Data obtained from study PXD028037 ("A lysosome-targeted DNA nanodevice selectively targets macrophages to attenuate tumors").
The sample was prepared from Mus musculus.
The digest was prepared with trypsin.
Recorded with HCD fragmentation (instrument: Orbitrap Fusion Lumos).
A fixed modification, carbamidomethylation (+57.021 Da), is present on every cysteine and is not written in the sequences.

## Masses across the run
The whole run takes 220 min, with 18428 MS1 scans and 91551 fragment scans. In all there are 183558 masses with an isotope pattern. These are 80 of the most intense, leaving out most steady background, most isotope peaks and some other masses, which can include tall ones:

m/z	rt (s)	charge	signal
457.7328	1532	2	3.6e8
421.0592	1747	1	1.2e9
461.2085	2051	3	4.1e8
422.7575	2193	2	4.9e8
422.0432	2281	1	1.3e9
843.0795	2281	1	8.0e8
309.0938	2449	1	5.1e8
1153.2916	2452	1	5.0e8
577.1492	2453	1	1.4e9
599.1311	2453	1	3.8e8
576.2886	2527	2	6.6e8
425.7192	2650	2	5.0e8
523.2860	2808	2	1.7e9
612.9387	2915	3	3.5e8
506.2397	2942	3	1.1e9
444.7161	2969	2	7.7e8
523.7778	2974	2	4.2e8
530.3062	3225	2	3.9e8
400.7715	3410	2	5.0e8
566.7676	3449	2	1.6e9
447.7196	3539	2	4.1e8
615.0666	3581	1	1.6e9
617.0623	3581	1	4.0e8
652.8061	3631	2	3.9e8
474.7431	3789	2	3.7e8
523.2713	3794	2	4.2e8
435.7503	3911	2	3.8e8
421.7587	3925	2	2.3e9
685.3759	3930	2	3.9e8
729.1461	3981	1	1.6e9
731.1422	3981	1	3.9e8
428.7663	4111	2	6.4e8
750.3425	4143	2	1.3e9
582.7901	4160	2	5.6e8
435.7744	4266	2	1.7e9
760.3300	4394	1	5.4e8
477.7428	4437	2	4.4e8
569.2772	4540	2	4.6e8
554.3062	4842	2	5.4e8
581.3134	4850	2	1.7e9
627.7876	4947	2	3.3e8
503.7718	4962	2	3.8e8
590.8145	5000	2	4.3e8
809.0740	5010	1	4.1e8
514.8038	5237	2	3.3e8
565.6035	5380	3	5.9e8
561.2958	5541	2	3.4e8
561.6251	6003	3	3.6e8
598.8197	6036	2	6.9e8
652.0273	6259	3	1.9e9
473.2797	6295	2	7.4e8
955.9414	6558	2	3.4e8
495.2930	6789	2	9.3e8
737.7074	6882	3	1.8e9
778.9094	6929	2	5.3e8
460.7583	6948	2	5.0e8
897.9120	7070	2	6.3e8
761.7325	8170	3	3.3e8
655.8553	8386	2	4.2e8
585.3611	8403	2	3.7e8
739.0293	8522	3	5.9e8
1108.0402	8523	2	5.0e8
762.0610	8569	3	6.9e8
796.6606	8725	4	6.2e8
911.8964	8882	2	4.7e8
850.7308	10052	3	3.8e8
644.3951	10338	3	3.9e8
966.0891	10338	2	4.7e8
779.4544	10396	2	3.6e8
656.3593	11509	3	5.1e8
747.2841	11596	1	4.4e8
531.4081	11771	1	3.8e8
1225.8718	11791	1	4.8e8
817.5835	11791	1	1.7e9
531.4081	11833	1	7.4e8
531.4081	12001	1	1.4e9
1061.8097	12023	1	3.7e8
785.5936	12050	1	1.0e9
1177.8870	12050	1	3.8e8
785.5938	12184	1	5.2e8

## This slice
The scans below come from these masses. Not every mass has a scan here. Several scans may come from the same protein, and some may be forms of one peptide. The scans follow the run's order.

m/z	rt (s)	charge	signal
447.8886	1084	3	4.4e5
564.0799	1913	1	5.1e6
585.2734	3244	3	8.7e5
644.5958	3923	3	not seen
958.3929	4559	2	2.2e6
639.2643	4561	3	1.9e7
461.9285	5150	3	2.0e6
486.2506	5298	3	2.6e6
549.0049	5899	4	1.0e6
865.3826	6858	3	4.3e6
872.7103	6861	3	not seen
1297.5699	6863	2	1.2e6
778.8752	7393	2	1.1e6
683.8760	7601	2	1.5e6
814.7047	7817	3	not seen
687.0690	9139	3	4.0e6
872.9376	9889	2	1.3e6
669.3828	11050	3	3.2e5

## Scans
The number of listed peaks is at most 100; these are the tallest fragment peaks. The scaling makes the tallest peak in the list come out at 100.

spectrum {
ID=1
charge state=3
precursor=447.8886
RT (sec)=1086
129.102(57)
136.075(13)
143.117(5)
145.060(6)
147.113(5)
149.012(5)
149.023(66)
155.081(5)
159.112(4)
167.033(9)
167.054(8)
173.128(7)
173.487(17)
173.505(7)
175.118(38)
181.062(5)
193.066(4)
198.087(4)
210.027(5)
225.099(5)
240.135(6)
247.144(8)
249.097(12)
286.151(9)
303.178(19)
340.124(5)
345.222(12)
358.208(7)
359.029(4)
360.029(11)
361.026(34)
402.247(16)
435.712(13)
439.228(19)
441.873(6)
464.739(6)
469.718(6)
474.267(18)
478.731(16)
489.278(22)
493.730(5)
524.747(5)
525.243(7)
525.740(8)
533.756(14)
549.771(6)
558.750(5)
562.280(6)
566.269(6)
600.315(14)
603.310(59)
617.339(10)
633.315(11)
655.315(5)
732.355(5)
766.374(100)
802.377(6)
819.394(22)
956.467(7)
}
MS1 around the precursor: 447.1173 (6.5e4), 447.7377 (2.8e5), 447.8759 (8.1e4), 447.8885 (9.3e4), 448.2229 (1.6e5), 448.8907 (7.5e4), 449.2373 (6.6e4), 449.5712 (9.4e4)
Labelled peaks:
y1 175.118
y2 303.178
y3 402.247
y4 489.278
y5 617.339
y6 732.355
y7 819.394
y8 956.467
y8(2+) 478.731
b2 145.060
y2-NH3 286.151
y5-NH3 600.315
y7-NH3 802.377
y8-H2O(2+) 469.718
y9-H2O(2+) 533.756
b3-H2O 240.135
internal HSD 340.124
Rank 1: GSLQHSDQSVQR (99%)
Source protein: Transcription termination factor 2 (Ttf2, Q5NC05)
Likely interfering peptide: KYEEVAR, charge 2, m/z 447.74; its peaks: y3 345.222, y4 474.267, y5 603.310, y6 766.374

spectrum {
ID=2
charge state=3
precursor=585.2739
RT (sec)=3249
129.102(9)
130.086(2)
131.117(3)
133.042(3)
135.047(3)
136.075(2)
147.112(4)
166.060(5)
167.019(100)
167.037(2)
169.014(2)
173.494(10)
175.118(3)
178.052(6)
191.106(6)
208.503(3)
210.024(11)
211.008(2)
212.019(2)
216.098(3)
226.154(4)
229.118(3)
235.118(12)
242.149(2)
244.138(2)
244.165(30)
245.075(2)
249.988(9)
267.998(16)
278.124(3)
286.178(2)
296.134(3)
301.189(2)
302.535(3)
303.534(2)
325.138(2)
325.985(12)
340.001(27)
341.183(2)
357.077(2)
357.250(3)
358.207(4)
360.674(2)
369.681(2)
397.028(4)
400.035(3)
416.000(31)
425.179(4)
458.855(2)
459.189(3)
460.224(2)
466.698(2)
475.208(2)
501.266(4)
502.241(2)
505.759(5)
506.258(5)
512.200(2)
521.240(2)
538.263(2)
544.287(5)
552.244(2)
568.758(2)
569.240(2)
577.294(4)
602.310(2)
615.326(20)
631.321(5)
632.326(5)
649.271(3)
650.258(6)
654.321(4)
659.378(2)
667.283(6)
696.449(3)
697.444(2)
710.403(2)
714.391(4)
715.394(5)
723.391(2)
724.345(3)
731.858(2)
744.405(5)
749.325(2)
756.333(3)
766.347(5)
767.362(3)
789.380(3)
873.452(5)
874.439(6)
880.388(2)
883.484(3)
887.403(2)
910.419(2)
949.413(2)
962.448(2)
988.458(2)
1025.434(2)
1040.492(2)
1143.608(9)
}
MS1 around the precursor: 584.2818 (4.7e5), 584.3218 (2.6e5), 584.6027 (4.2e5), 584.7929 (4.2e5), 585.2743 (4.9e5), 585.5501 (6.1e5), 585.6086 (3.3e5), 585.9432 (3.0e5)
Labelled peaks:
y1 147.112
y2 244.165
y3 358.207
y4 544.287
y5 615.326
y6 714.391
y8 988.458
b5 552.244
b6 667.283
b7 766.347
b8 880.388
y1-H2O 129.102
y1-NH3 130.086
y2-H2O 226.154
y3-NH3 341.183
b6-H2O 649.271
b6-NH3 650.258
b6-H2O(2+) 325.138
b7-NH3 749.325
b9-NH3(2+) 512.200
C(cam) immonium 133.042
Rank 1: QAHSQDVNCVAWNPK (99%)
Source protein: Probable cytosolic iron-sulfur protein assembly protein CIAO1 (Ciao1, Q99KN2)

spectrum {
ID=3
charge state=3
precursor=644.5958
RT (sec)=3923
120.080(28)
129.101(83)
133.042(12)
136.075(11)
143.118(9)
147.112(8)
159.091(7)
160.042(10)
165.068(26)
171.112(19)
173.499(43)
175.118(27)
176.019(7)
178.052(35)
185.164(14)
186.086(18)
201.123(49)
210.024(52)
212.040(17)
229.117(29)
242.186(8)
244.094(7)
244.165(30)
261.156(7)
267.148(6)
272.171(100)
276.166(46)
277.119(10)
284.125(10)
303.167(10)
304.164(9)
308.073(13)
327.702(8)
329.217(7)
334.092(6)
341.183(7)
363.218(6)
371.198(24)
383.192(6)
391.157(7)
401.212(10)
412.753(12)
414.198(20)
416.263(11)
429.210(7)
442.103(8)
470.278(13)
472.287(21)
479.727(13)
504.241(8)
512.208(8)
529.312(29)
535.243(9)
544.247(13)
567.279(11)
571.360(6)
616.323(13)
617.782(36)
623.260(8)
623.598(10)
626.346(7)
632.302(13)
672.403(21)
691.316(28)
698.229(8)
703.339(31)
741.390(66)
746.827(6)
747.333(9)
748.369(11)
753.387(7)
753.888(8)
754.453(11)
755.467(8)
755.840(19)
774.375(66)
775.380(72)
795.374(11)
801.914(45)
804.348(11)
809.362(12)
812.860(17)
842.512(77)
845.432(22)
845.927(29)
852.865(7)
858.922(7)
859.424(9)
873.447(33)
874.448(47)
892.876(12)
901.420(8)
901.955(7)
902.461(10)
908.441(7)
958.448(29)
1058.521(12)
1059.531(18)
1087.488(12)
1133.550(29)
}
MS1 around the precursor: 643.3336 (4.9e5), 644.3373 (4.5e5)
Labelled peaks:
y1 175.118
y2 272.171
y3 401.212
y4 529.312
y6 741.390
y6(2+) 371.198
y7 901.420
y8 958.448
y8(2+) 479.727
y9 1087.488
y9(2+) 544.247
y10(2+) 617.782
y11(2+) 691.316
y12(2+) 755.840
y13(2+) 812.860
y14(2+) 892.876
b2 308.073
b5 698.229
y9-H2O(2+) 535.243
y12-H2O(2+) 746.827
y12-NH3(2+) 747.333
y13-NH3(2+) 804.348
internal PDK 341.183
internal PDKEP 567.279
F immonium 120.080
C(cam) immonium 133.042
Rank 1: M(ox)CNEFFEGCPDKEPR (99%)
Source protein: Protein S100-A4 (S100a4, P07091)

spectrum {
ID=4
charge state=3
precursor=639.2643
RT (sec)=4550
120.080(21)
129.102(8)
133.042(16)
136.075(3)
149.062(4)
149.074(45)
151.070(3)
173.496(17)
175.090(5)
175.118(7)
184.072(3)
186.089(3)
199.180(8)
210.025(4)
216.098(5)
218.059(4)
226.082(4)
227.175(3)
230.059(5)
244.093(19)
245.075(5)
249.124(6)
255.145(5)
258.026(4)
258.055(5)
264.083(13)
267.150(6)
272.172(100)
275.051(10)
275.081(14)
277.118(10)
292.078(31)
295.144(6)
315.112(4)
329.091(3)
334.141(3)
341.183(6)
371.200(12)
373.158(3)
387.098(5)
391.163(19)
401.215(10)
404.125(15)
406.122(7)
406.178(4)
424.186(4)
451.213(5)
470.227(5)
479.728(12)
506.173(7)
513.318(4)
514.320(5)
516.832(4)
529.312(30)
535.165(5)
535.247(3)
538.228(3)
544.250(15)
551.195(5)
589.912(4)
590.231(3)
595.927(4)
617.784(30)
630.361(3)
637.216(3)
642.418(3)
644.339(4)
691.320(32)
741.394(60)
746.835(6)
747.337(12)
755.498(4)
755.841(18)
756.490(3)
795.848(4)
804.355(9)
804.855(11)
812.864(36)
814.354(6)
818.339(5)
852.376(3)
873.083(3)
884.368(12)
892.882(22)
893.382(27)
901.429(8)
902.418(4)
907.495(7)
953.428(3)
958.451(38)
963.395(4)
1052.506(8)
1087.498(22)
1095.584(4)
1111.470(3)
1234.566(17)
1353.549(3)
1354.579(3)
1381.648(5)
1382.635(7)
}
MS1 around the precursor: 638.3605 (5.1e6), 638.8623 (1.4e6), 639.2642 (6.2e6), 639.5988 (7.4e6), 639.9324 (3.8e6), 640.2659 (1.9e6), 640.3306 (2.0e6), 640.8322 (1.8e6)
Compared with scan 3, this peptide measures about 15.99 Da lighter. Recurring here: scan 3's y8(2+), y9, y9(2+), y10(2+), y11(2+), y12(2+), y13(2+) and y14(2+). Moved by the same mass: that scan's b2 to 292.078.
Labelled peaks:
y1 175.118
y2 272.172
y3 401.215
y4 529.312
y5 644.339
y6 741.394
y6(2+) 371.200
y7 901.429
y7(2+) 451.213
y8 958.451
y8(2+) 479.728
y9 1087.498
y9(2+) 544.250
y10 1234.566
y10(2+) 617.784
y11 1381.648
y11(2+) 691.320
y12(2+) 755.841
y13(2+) 812.864
y14(2+) 892.882
b2 292.078
b3 406.122
b4 535.165
y2-NH3 255.145
y9-H2O(2+) 535.247
y12-H2O(2+) 746.835
y12-NH3(2+) 747.337
y13-NH3(2+) 804.355
y14-NH3(2+) 884.368
a2 264.083
internal NE-CO 216.098
internal GC 218.059
internal NE-H2O 226.082
internal NE 244.093
internal EF-CO 249.124
internal FF-CO 267.150
internal CN 275.081
internal EF 277.118
internal FF 295.144
internal GCP 315.112
internal FEG 334.141
internal PDK 341.183
internal NEF 391.163
internal CNE 404.125
internal PDKE 470.227
internal CNEF 551.195
F immonium 120.080
C(cam) immonium 133.042
y13-NH3(2+) 13C 804.855
y14(2+) 13C 893.382
Rank 1: MCNEFFEGCPDKEPR (99%)
Source protein: Protein S100-A4 (S100a4, P07091)

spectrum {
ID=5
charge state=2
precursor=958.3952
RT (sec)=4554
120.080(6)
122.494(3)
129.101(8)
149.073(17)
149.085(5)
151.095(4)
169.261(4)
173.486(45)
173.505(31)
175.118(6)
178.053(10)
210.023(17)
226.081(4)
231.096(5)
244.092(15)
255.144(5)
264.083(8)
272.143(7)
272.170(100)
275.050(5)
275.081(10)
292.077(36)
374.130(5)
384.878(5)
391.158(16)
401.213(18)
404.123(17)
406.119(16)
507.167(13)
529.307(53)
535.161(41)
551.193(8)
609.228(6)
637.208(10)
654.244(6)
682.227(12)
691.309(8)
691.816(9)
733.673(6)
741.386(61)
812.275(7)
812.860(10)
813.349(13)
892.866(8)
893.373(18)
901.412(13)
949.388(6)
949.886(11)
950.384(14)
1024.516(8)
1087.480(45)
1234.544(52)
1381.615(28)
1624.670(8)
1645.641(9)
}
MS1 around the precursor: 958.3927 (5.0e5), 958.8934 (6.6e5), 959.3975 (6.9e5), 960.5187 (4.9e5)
Same neutral mass as scan 4, in a different charge state and at about the same time. Recurring here: scan 4's y4, y6, y7, y9, y10, y11(2+), y13(2+) and y14(2+).
Labelled peaks:
y1 175.118
y2 272.170
y3 401.213
y4 529.307
y6 741.386
y7 901.412
y9 1087.480
y10 1234.544
y11 1381.615
y11(2+) 691.309
y13(2+) 812.860
y14(2+) 892.866
b2 292.077
b3 406.119
b4 535.161
b5 682.227
y2-NH3 255.144
b6-NH3 812.275
a2 264.083
a4 507.167
precursor-H2O(2+) 949.388
internal NE-H2O 226.081
internal NE 244.092
internal CN 275.081
internal NEF 391.158
internal CNE 404.123
internal CNEF 551.193
F immonium 120.080
y11(2+) 13C 691.816
precursor-H2O(2+) 13C 949.886
precursor-H2O(2+) 13C2 950.384
Rank 1: MCNEFFEGCPDKEPR (99%)
Source protein: Protein S100-A4 (S100a4, P07091)

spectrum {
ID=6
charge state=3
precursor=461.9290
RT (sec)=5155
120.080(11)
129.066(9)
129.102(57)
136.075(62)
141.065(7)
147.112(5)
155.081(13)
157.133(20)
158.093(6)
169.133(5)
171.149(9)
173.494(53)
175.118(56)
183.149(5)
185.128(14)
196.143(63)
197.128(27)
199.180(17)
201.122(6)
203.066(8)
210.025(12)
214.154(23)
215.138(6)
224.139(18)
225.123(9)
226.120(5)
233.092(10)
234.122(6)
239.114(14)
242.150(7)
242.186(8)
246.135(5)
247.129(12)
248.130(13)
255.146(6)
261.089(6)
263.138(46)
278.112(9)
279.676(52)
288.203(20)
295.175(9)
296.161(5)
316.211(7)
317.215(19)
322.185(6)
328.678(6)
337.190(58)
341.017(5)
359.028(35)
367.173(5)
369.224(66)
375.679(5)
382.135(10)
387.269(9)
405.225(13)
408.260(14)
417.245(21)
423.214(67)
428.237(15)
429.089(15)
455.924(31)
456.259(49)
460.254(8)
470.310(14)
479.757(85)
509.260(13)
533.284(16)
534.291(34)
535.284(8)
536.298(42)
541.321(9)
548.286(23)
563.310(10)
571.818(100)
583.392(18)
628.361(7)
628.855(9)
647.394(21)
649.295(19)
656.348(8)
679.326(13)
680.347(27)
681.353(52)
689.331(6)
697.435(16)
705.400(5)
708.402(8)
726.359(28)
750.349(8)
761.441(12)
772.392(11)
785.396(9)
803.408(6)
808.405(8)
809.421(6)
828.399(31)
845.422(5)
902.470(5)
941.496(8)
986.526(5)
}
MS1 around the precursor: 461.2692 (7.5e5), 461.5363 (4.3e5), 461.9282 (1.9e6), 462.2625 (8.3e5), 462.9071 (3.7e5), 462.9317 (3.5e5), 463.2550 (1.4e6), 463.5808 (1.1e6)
Labelled peaks:
y1 175.118
y4(2+) 279.676
y5(2+) 337.190
y7 845.422
y7(2+) 423.214
y8(2+) 479.757
y9(2+) 536.298
y10(2+) 571.818
y11(2+) 628.361
b2 242.150
y1-NH3 158.093
y3-NH3 428.237
y4-NH3 541.321
y5-NH3 656.348
y5-NH3(2+) 328.678
y7-NH3 828.399
y10-NH3(2+) 563.310
b2-H2O 224.139
b2-NH3 225.123
b3-H2O 295.175
b3-NH3 296.161
b4-H2O 408.260
a2 214.154
precursor-H2O(3+) 455.924
precursor-H2O(3+) 13C 456.259
Rank 1: QLALIGDDINRR (99%)
Source protein: Bcl-2 homologous antagonist/killer (Bak1, O08734)

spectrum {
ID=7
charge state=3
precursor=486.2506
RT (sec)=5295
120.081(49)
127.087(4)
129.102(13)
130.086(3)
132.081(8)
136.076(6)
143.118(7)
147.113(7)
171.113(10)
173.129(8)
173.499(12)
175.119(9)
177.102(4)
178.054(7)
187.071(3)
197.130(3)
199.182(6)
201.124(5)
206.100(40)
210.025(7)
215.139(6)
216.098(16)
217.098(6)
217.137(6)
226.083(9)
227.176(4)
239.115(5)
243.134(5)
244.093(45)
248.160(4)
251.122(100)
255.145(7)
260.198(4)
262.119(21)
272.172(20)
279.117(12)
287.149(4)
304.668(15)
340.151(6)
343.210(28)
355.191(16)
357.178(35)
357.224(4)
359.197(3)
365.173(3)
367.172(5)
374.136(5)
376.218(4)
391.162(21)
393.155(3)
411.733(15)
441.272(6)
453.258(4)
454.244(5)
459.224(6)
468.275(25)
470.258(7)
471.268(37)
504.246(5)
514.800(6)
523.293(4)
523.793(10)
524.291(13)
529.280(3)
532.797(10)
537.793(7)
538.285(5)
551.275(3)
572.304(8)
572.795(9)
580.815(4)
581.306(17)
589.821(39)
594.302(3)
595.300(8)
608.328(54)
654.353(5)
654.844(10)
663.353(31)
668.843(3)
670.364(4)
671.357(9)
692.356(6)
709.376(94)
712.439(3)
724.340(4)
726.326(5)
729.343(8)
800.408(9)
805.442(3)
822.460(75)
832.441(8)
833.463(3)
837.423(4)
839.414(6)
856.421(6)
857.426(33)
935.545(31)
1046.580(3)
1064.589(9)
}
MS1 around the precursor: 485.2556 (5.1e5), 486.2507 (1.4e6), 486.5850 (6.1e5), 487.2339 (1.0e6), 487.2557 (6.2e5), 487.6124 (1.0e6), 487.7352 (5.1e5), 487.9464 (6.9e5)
Labelled peaks:
y1 175.119
y2 272.172
y3 343.210
y4 471.268
y5 608.328
y5(2+) 304.668
y6 709.376
y6(2+) 355.191
y7 822.460
y7(2+) 411.733
y8 935.545
y8(2+) 468.275
y9 1064.589
y9(2+) 532.797
y10(2+) 589.821
y11(2+) 663.353
b2 279.117
y2-NH3 255.145
y4-H2O 453.258
y4-NH3 454.244
y9-H2O 1046.580
y9-H2O(2+) 523.793
y10-H2O(2+) 580.815
y10-NH3(2+) 581.306
y11-H2O(2+) 654.353
y11-NH3(2+) 654.844
a2 251.122
internal LT-H2O 197.130
internal LL-CO 199.182
internal LT 215.139
internal NE-CO 216.098
internal NE-H2O 226.083
internal LL 227.176
internal TH 239.115
internal EL 243.134
internal NE 244.093
internal FN 262.119
internal NEL 357.178
internal THQ 367.172
internal FNE 391.162
internal NELL 470.258
internal FNEL 504.246
F immonium 120.081
y9-H2O(2+) 13C 524.291
Rank 1: MFNELLTHQAPR (99%)
Source protein: Hematopoietic prostaglandin D synthase (Hpgds, Q9JHF7)

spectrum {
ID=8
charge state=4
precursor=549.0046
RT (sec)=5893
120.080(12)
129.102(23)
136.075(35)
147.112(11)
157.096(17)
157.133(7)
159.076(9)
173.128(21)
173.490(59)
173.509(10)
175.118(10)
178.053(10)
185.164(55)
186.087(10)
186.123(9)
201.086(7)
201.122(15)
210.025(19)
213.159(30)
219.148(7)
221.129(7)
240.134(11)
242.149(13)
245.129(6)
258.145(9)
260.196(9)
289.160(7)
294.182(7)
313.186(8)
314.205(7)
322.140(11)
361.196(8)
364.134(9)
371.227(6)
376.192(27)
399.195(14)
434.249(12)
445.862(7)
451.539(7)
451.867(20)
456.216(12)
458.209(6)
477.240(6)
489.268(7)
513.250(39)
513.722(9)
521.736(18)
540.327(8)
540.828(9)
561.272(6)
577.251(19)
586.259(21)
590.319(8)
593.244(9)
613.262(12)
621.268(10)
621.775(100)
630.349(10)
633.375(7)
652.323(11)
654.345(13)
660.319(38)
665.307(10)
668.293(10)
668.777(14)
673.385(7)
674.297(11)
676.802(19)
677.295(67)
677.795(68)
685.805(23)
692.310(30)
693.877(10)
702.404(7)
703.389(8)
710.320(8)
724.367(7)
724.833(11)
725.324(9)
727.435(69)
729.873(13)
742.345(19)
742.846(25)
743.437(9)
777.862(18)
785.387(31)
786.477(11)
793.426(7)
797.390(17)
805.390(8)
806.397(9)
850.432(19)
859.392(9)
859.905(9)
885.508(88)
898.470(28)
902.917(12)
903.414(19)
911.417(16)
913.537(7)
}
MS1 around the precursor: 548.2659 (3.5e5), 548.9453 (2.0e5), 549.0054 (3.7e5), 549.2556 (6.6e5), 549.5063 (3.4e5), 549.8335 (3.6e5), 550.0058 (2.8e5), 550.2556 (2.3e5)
Labelled peaks:
y1 175.118
y2 289.160
y3 376.192
y4 513.250
y5 660.319
y6 797.390
y6(2+) 399.195
y7 911.417
y7(2+) 456.216
y8(2+) 521.736
y9(2+) 586.259
y10(2+) 621.775
y11(2+) 685.805
y12(2+) 742.345
y13(2+) 777.862
y14(2+) 859.392
y15(2+) 902.917
b2 157.096
b3 258.145
b7 710.320
y9-H2O(2+) 577.251
y10-NH3(2+) 613.262
y11-H2O(2+) 676.802
y11-NH3(2+) 677.295
b3-H2O 240.134
b5-H2O 458.209
b6-H2O 621.268
b7-H2O 692.310
b8-H2O 805.390
a2 129.102
internal GT 159.076
internal AE 201.086
internal LQ 242.149
internal ALQ 313.186
internal SYA 322.140
F immonium 120.080
Y immonium 136.075
y11-NH3(2+) 13C 677.795
y12(2+) 13C 742.846
y15(2+) 13C 903.414
Rank 1: VGTMSYALQAEMNHFHSNR (99%)
Source protein: Sorting nexin-9 (Snx9, Q91VH2)

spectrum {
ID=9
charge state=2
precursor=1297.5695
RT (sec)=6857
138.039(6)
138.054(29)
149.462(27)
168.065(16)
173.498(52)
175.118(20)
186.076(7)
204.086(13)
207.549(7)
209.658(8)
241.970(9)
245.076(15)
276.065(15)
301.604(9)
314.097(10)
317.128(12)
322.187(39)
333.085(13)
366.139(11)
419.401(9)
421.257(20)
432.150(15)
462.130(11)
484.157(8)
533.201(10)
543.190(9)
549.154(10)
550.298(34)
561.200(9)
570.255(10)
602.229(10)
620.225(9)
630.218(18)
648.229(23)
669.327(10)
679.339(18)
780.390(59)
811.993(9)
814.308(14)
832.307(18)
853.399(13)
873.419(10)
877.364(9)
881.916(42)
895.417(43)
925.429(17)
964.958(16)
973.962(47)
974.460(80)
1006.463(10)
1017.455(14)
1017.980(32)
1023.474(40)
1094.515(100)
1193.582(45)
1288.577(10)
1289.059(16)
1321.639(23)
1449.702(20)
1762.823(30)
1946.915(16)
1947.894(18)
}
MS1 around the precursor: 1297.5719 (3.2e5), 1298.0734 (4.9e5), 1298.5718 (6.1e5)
Labelled peaks:
y1 175.118
y2 322.187
y3 421.257
y4 550.298
y5 679.339
y6 780.390
y7 895.417
y8 1023.474
y9 1094.515
y10 1193.582
y11 1321.639
y12 1449.702
y15 1762.823
y15(2+) 881.916
y16(2+) 925.429
y17 1946.915
y17(2+) 973.962
b3 317.128
b4 432.150
b5 561.200
b6 648.229
b8 832.307
y8-NH3 1006.463
y17-H2O(2+) 964.958
b5-H2O 543.190
b6-H2O 630.218
b8-H2O 814.308
a5 533.201
precursor-H2O(2+) 1288.577
precursor-NH3(2+) 1289.059
internal DE 245.076
internal CD 276.065
internal GCD 333.085
internal GCDE 462.130
internal PSEQQ 570.255
y17(2+) 13C 974.460
Rank 1: VGCDESPSPSEQQVAQDTEEVFR (99%)
Source protein: Bcl-2 homologous antagonist/killer (Bak1, O08734)

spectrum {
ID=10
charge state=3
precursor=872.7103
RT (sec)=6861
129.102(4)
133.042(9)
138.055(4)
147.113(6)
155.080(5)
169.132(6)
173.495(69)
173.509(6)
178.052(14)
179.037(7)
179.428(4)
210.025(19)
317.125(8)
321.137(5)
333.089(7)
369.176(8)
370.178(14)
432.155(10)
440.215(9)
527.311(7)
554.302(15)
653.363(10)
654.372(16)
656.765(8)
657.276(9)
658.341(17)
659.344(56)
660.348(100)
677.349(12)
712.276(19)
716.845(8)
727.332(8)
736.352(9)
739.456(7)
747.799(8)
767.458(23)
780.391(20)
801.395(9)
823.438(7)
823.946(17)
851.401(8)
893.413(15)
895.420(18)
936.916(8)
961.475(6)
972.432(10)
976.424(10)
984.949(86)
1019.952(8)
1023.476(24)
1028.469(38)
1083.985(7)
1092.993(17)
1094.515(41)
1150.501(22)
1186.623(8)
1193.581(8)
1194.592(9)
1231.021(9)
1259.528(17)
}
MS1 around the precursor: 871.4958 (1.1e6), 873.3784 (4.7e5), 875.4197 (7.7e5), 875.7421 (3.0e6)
Labelled peaks:
y6 780.391
y7 895.420
y8 1023.476
y9 1094.515
y10 1193.581
y17(2+) 984.949
y18(2+) 1028.469
y19(2+) 1092.993
y20(2+) 1150.501
b3 317.125
b4 432.155
y12-NH3(2+) 716.845
y18-NH3(2+) 1019.952
y19-H2O(2+) 1083.985
a2 129.102
internal GCD 333.089
internal SPSP 369.176
C(cam) immonium 133.042
y10 13C 1194.592
Rank 1: VGCDESPSPSEQQVAQDTEEVFR + a sodium ion in place of a proton (+21.982 Da) (site open) (40%)
Source protein: Bcl-2 homologous antagonist/killer (Bak1, O08734), if the peptide is right

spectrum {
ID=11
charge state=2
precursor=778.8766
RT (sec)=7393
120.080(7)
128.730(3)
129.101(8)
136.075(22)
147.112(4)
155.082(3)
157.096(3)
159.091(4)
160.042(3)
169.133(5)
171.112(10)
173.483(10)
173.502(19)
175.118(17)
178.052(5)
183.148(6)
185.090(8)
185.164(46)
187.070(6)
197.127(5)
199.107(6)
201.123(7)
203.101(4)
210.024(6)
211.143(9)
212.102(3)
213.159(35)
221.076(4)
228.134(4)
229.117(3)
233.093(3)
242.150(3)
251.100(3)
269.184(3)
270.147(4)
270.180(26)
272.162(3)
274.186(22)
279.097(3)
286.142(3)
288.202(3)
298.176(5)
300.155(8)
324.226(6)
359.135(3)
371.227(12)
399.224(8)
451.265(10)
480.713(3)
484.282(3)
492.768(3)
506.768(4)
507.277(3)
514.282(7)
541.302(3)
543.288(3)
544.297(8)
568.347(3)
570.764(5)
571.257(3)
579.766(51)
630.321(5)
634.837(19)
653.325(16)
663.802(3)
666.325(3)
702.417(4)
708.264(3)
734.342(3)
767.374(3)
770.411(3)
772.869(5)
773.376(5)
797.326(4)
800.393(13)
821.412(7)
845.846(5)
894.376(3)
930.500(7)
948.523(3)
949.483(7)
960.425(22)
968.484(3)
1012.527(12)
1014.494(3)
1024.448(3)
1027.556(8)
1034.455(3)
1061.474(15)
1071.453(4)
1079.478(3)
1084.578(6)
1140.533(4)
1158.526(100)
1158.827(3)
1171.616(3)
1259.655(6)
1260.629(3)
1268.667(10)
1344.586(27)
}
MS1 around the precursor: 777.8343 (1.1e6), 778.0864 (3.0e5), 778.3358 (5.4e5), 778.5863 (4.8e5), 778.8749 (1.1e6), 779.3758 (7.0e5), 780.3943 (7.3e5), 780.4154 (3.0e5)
Labelled peaks:
y1 175.118
y2 288.202
y3 451.265
y5 653.325
y6 800.393
y7 960.425
y7(2+) 480.713
y8 1061.474
y9 1158.526
y9(2+) 579.766
y11 1344.586
b2 213.159
b3 270.180
b4 399.224
y9-H2O(2+) 570.764
y9-NH3(2+) 571.257
a2 185.164
a4 371.227
internal LG 171.112
internal GE 187.070
internal PT 199.107
internal DY-CO 251.100
internal DY 279.097
internal LGE 300.155
internal PTC 359.135
internal PTCFSD 708.264
F immonium 120.080
Y immonium 136.075
Rank 1: VLGEPTCFSDYIR (99%)
Source protein: Interleukin-4 receptor subunit alpha (Il4r, P16382)

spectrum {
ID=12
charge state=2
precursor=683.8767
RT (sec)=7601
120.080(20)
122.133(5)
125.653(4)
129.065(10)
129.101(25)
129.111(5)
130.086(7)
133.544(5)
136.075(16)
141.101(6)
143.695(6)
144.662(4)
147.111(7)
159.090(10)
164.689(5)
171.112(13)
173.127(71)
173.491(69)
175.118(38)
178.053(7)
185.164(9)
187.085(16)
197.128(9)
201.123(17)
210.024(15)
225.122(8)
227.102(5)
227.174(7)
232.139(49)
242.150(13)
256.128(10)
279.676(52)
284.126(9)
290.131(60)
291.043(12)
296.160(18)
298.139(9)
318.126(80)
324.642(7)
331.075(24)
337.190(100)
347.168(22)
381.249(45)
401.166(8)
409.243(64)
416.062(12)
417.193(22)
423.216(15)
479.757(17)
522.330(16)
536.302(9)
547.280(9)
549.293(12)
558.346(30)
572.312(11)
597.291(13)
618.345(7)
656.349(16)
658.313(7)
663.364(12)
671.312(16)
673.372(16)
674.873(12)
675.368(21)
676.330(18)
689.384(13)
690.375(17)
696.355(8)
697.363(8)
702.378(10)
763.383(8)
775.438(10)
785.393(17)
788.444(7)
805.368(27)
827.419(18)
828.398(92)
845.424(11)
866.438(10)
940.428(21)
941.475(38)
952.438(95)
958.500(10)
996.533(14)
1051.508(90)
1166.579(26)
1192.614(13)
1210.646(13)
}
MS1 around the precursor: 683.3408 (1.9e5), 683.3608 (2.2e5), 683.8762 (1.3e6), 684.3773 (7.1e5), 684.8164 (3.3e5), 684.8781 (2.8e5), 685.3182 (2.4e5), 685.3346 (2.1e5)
Against scan 6, this peptide measures about 17.03 Da lighter. The peaks in common include scan 6's y1, y7, y7(2+), y8(2+) and y9(2+). Moved by the same mass: scan 6's b2 to 225.122.
Labelled peaks:
y1 175.118
y4 558.346
y5 673.372
y7 845.424
y7(2+) 423.216
y8 958.500
y8(2+) 479.757
y9(2+) 536.302
b2 225.122
b3 296.160
b4 409.243
b5 522.330
b11 1192.614
y5-NH3 656.349
y7-H2O 827.419
y7-NH3 828.398
y8-NH3 941.475
a2 197.128
a4 381.249
precursor-H2O(2+) 674.873
precursor-NH3(2+) 675.368
internal IGDD 401.166
Rank 1: (pyro)-QLALIGDDINRR (99%)
Source protein: Bcl-2 homologous antagonist/killer (Bak1, O08734)

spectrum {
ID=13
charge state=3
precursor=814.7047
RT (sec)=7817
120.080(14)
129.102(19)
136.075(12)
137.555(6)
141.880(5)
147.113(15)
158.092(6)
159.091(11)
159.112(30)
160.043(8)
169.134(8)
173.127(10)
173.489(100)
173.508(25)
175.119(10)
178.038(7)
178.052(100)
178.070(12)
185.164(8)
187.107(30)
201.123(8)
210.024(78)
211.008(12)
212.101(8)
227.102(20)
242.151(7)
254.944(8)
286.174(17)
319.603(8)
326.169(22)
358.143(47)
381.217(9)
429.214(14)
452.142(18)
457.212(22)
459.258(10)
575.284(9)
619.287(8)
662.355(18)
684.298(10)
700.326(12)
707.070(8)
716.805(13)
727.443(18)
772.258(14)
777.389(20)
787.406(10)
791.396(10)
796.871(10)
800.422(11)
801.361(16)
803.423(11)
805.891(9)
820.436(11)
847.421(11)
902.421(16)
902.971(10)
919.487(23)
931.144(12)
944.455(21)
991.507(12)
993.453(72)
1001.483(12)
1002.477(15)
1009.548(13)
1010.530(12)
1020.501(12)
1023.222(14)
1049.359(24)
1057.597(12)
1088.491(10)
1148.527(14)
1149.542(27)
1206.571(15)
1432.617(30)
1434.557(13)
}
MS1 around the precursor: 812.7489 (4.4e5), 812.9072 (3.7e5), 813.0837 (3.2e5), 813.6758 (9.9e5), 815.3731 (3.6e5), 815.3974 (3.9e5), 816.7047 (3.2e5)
Labelled peaks:
y1 175.119
y5 700.326
y6 801.361
y7 902.421
y8 1088.491
y11 1432.617
y11(2+) 716.805
y17(2+) 993.453
b3 358.143
b4 457.212
y1-NH3 158.092
a4 429.214
W immonium 159.091
Rank 1: MPEVPGLQSAPSCWTTLCHDR (90%)
Source protein: Vacuolar protein sorting-associated protein 16 homolog (Vps16, Q920Q4)

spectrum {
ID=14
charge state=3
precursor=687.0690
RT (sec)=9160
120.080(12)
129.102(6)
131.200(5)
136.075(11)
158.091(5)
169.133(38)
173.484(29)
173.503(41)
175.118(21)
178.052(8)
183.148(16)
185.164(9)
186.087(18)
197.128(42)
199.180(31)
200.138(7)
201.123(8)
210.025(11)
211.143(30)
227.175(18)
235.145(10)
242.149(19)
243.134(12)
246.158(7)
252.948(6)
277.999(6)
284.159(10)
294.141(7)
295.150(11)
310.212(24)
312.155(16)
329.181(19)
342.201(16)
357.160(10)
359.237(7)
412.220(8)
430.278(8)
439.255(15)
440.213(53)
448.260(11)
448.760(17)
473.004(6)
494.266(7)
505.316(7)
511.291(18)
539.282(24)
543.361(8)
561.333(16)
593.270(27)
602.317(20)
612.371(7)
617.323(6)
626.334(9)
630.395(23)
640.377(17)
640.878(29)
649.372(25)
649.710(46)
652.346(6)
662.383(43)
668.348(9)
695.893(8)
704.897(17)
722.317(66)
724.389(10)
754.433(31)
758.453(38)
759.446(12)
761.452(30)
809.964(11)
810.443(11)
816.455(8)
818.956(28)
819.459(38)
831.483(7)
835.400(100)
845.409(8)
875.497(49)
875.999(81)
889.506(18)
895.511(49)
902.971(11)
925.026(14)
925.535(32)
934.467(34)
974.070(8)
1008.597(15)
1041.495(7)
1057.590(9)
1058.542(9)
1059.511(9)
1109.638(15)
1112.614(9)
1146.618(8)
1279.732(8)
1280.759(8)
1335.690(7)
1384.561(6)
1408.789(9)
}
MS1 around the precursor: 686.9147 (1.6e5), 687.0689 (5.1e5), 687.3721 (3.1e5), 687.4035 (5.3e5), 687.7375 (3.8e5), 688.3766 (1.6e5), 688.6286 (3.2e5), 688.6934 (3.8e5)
Labelled peaks:
y1 175.118
y2 246.158
y3 359.237
y4 430.278
y5 543.361
y6 630.395
y7 758.453
y8 895.511
y8(2+) 448.260
y9 1008.597
y10 1109.638
y12 1279.732
y12(2+) 640.377
y13 1408.789
y13(2+) 704.897
y14(2+) 754.433
y15(2+) 818.956
y16(2+) 875.497
y17(2+) 925.026
y18(3+) 649.372
b2 211.143
b3 310.212
y1-NH3 158.091
y8-H2O(2+) 439.255
y13-H2O(2+) 695.893
y15-NH3(2+) 810.443
b8-H2O 819.459
a2 183.148
internal QSL 329.181
internal VLE 342.201
y18(3+) 13C 649.710
y16(2+) 13C 875.999
Rank 1: IPVLEVEGLTIHQSLAIAR (99%)
Source protein: Hematopoietic prostaglandin D synthase (Hpgds, Q9JHF7)

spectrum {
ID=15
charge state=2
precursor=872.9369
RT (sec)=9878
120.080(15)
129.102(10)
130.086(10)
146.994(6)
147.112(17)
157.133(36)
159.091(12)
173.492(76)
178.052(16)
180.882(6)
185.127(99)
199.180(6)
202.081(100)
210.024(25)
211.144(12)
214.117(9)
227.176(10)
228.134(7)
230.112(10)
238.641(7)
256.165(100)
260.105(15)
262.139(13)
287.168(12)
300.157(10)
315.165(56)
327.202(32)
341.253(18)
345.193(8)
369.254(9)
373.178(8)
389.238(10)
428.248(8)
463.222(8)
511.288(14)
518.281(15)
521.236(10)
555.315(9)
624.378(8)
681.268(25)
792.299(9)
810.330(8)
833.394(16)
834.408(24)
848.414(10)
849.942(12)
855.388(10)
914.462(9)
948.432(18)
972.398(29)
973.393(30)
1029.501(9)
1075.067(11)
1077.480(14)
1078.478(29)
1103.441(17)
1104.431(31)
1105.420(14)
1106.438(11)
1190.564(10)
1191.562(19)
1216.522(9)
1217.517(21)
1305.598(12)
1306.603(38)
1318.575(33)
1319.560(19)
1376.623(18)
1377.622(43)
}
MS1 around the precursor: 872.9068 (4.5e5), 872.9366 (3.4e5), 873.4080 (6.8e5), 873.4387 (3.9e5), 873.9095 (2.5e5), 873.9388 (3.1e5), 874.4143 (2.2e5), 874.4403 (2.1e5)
Labelled peaks:
y1 147.112
y3 389.238
y4 518.281
y6 833.394
y7 948.432
y8 1077.480
y9 1190.564
y10 1305.598
y11 1376.623
b2 185.127
b3 256.165
b4 369.254
b6 555.315
y1-H2O 129.102
y1-NH3 130.086
a2 157.133
a4 341.253
internal LAD 300.157
internal AALA 327.202
W immonium 159.091
Rank 1: LAALADLEDWEELEK (99%)
Source protein: Vacuolar protein sorting-associated protein 16 homolog (Vps16, Q920Q4)

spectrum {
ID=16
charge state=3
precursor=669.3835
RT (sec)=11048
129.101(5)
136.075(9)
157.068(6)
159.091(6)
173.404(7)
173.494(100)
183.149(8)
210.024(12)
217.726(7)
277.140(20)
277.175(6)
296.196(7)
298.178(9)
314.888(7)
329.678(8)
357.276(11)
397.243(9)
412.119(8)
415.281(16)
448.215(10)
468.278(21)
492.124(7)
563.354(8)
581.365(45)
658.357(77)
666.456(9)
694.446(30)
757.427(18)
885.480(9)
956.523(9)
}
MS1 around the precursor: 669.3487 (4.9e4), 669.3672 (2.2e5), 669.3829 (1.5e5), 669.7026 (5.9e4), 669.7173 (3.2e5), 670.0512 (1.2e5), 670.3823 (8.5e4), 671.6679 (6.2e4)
Labelled peaks:
y3 448.215
y5 658.357
y5(2+) 329.678
y6 757.427
y7 885.480
y8 956.523
b3 298.178
b4 397.243
b5 468.278
b6 581.365
b7 694.446
y1-H2O 129.101
b6-H2O 563.354
a7 666.456
W immonium 159.091
Rank 1: SPLVAIIIQDAQVPLWDK (99%)
Source protein: Interleukin-4 receptor subunit alpha (Il4r, P16382)

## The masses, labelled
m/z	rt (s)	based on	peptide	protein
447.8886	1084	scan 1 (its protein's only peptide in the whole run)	GSLQHSDQSVQR	Ttf2 (rests on one peptide)
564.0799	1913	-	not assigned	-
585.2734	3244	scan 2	QAHSQDVNCVAWNPK	Ciao1
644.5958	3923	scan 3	M(ox)CNEFFEGCPDKEPR	S100a4
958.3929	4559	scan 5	MCNEFFEGCPDKEPR	S100a4
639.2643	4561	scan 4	MCNEFFEGCPDKEPR	S100a4
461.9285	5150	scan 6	QLALIGDDINRR	Bak1
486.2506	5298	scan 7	MFNELLTHQAPR	Hpgds
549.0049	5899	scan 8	VGTMSYALQAEMNHFHSNR	Snx9
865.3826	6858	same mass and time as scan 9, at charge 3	VGCDESPSPSEQQVAQDTEEVFR	Bak1
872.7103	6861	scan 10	VGCDESPSPSEQQVAQDTEEVFR plus a sodium ion in place of a proton (+21.982 Da), site not determined (only a guess)	Bak1, if the peptide is right
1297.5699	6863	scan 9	VGCDESPSPSEQQVAQDTEEVFR	Bak1
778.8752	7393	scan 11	VLGEPTCFSDYIR	Il4r
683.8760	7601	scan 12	(pyro)-QLALIGDDINRR	Bak1
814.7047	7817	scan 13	MPEVPGLQSAPSCWTTLCHDR	Vps16
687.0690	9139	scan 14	IPVLEVEGLTIHQSLAIAR	Hpgds
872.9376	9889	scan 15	LAALADLEDWEELEK	Vps16
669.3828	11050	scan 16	SPLVAIIIQDAQVPLWDK	Il4r

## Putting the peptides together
- Scans 6, 9 and 12: 2 peptides of Bcl-2 homologous antagonist/killer (Bak1, O08734). These scans cover residues 12-34 and 75-86 of its 209 residues. Scan 10 may belong here too.
- Scans 7 and 14: 2 peptides of Hematopoietic prostaglandin D synthase (Hpgds, Q9JHF7). These scans cover residues 51-69 and 115-126 of its 199 residues.
- Scans 11 and 16: 2 peptides of Interleukin-4 receptor subunit alpha (Il4r, P16382). These scans cover residues 28-40 and 273-290 of its 810 residues.
- Scans 13 and 15: 2 peptides of Vacuolar protein sorting-associated protein 16 homolog (Vps16, Q920Q4). These scans cover residues 167-187 and 731-745 of its 839 residues.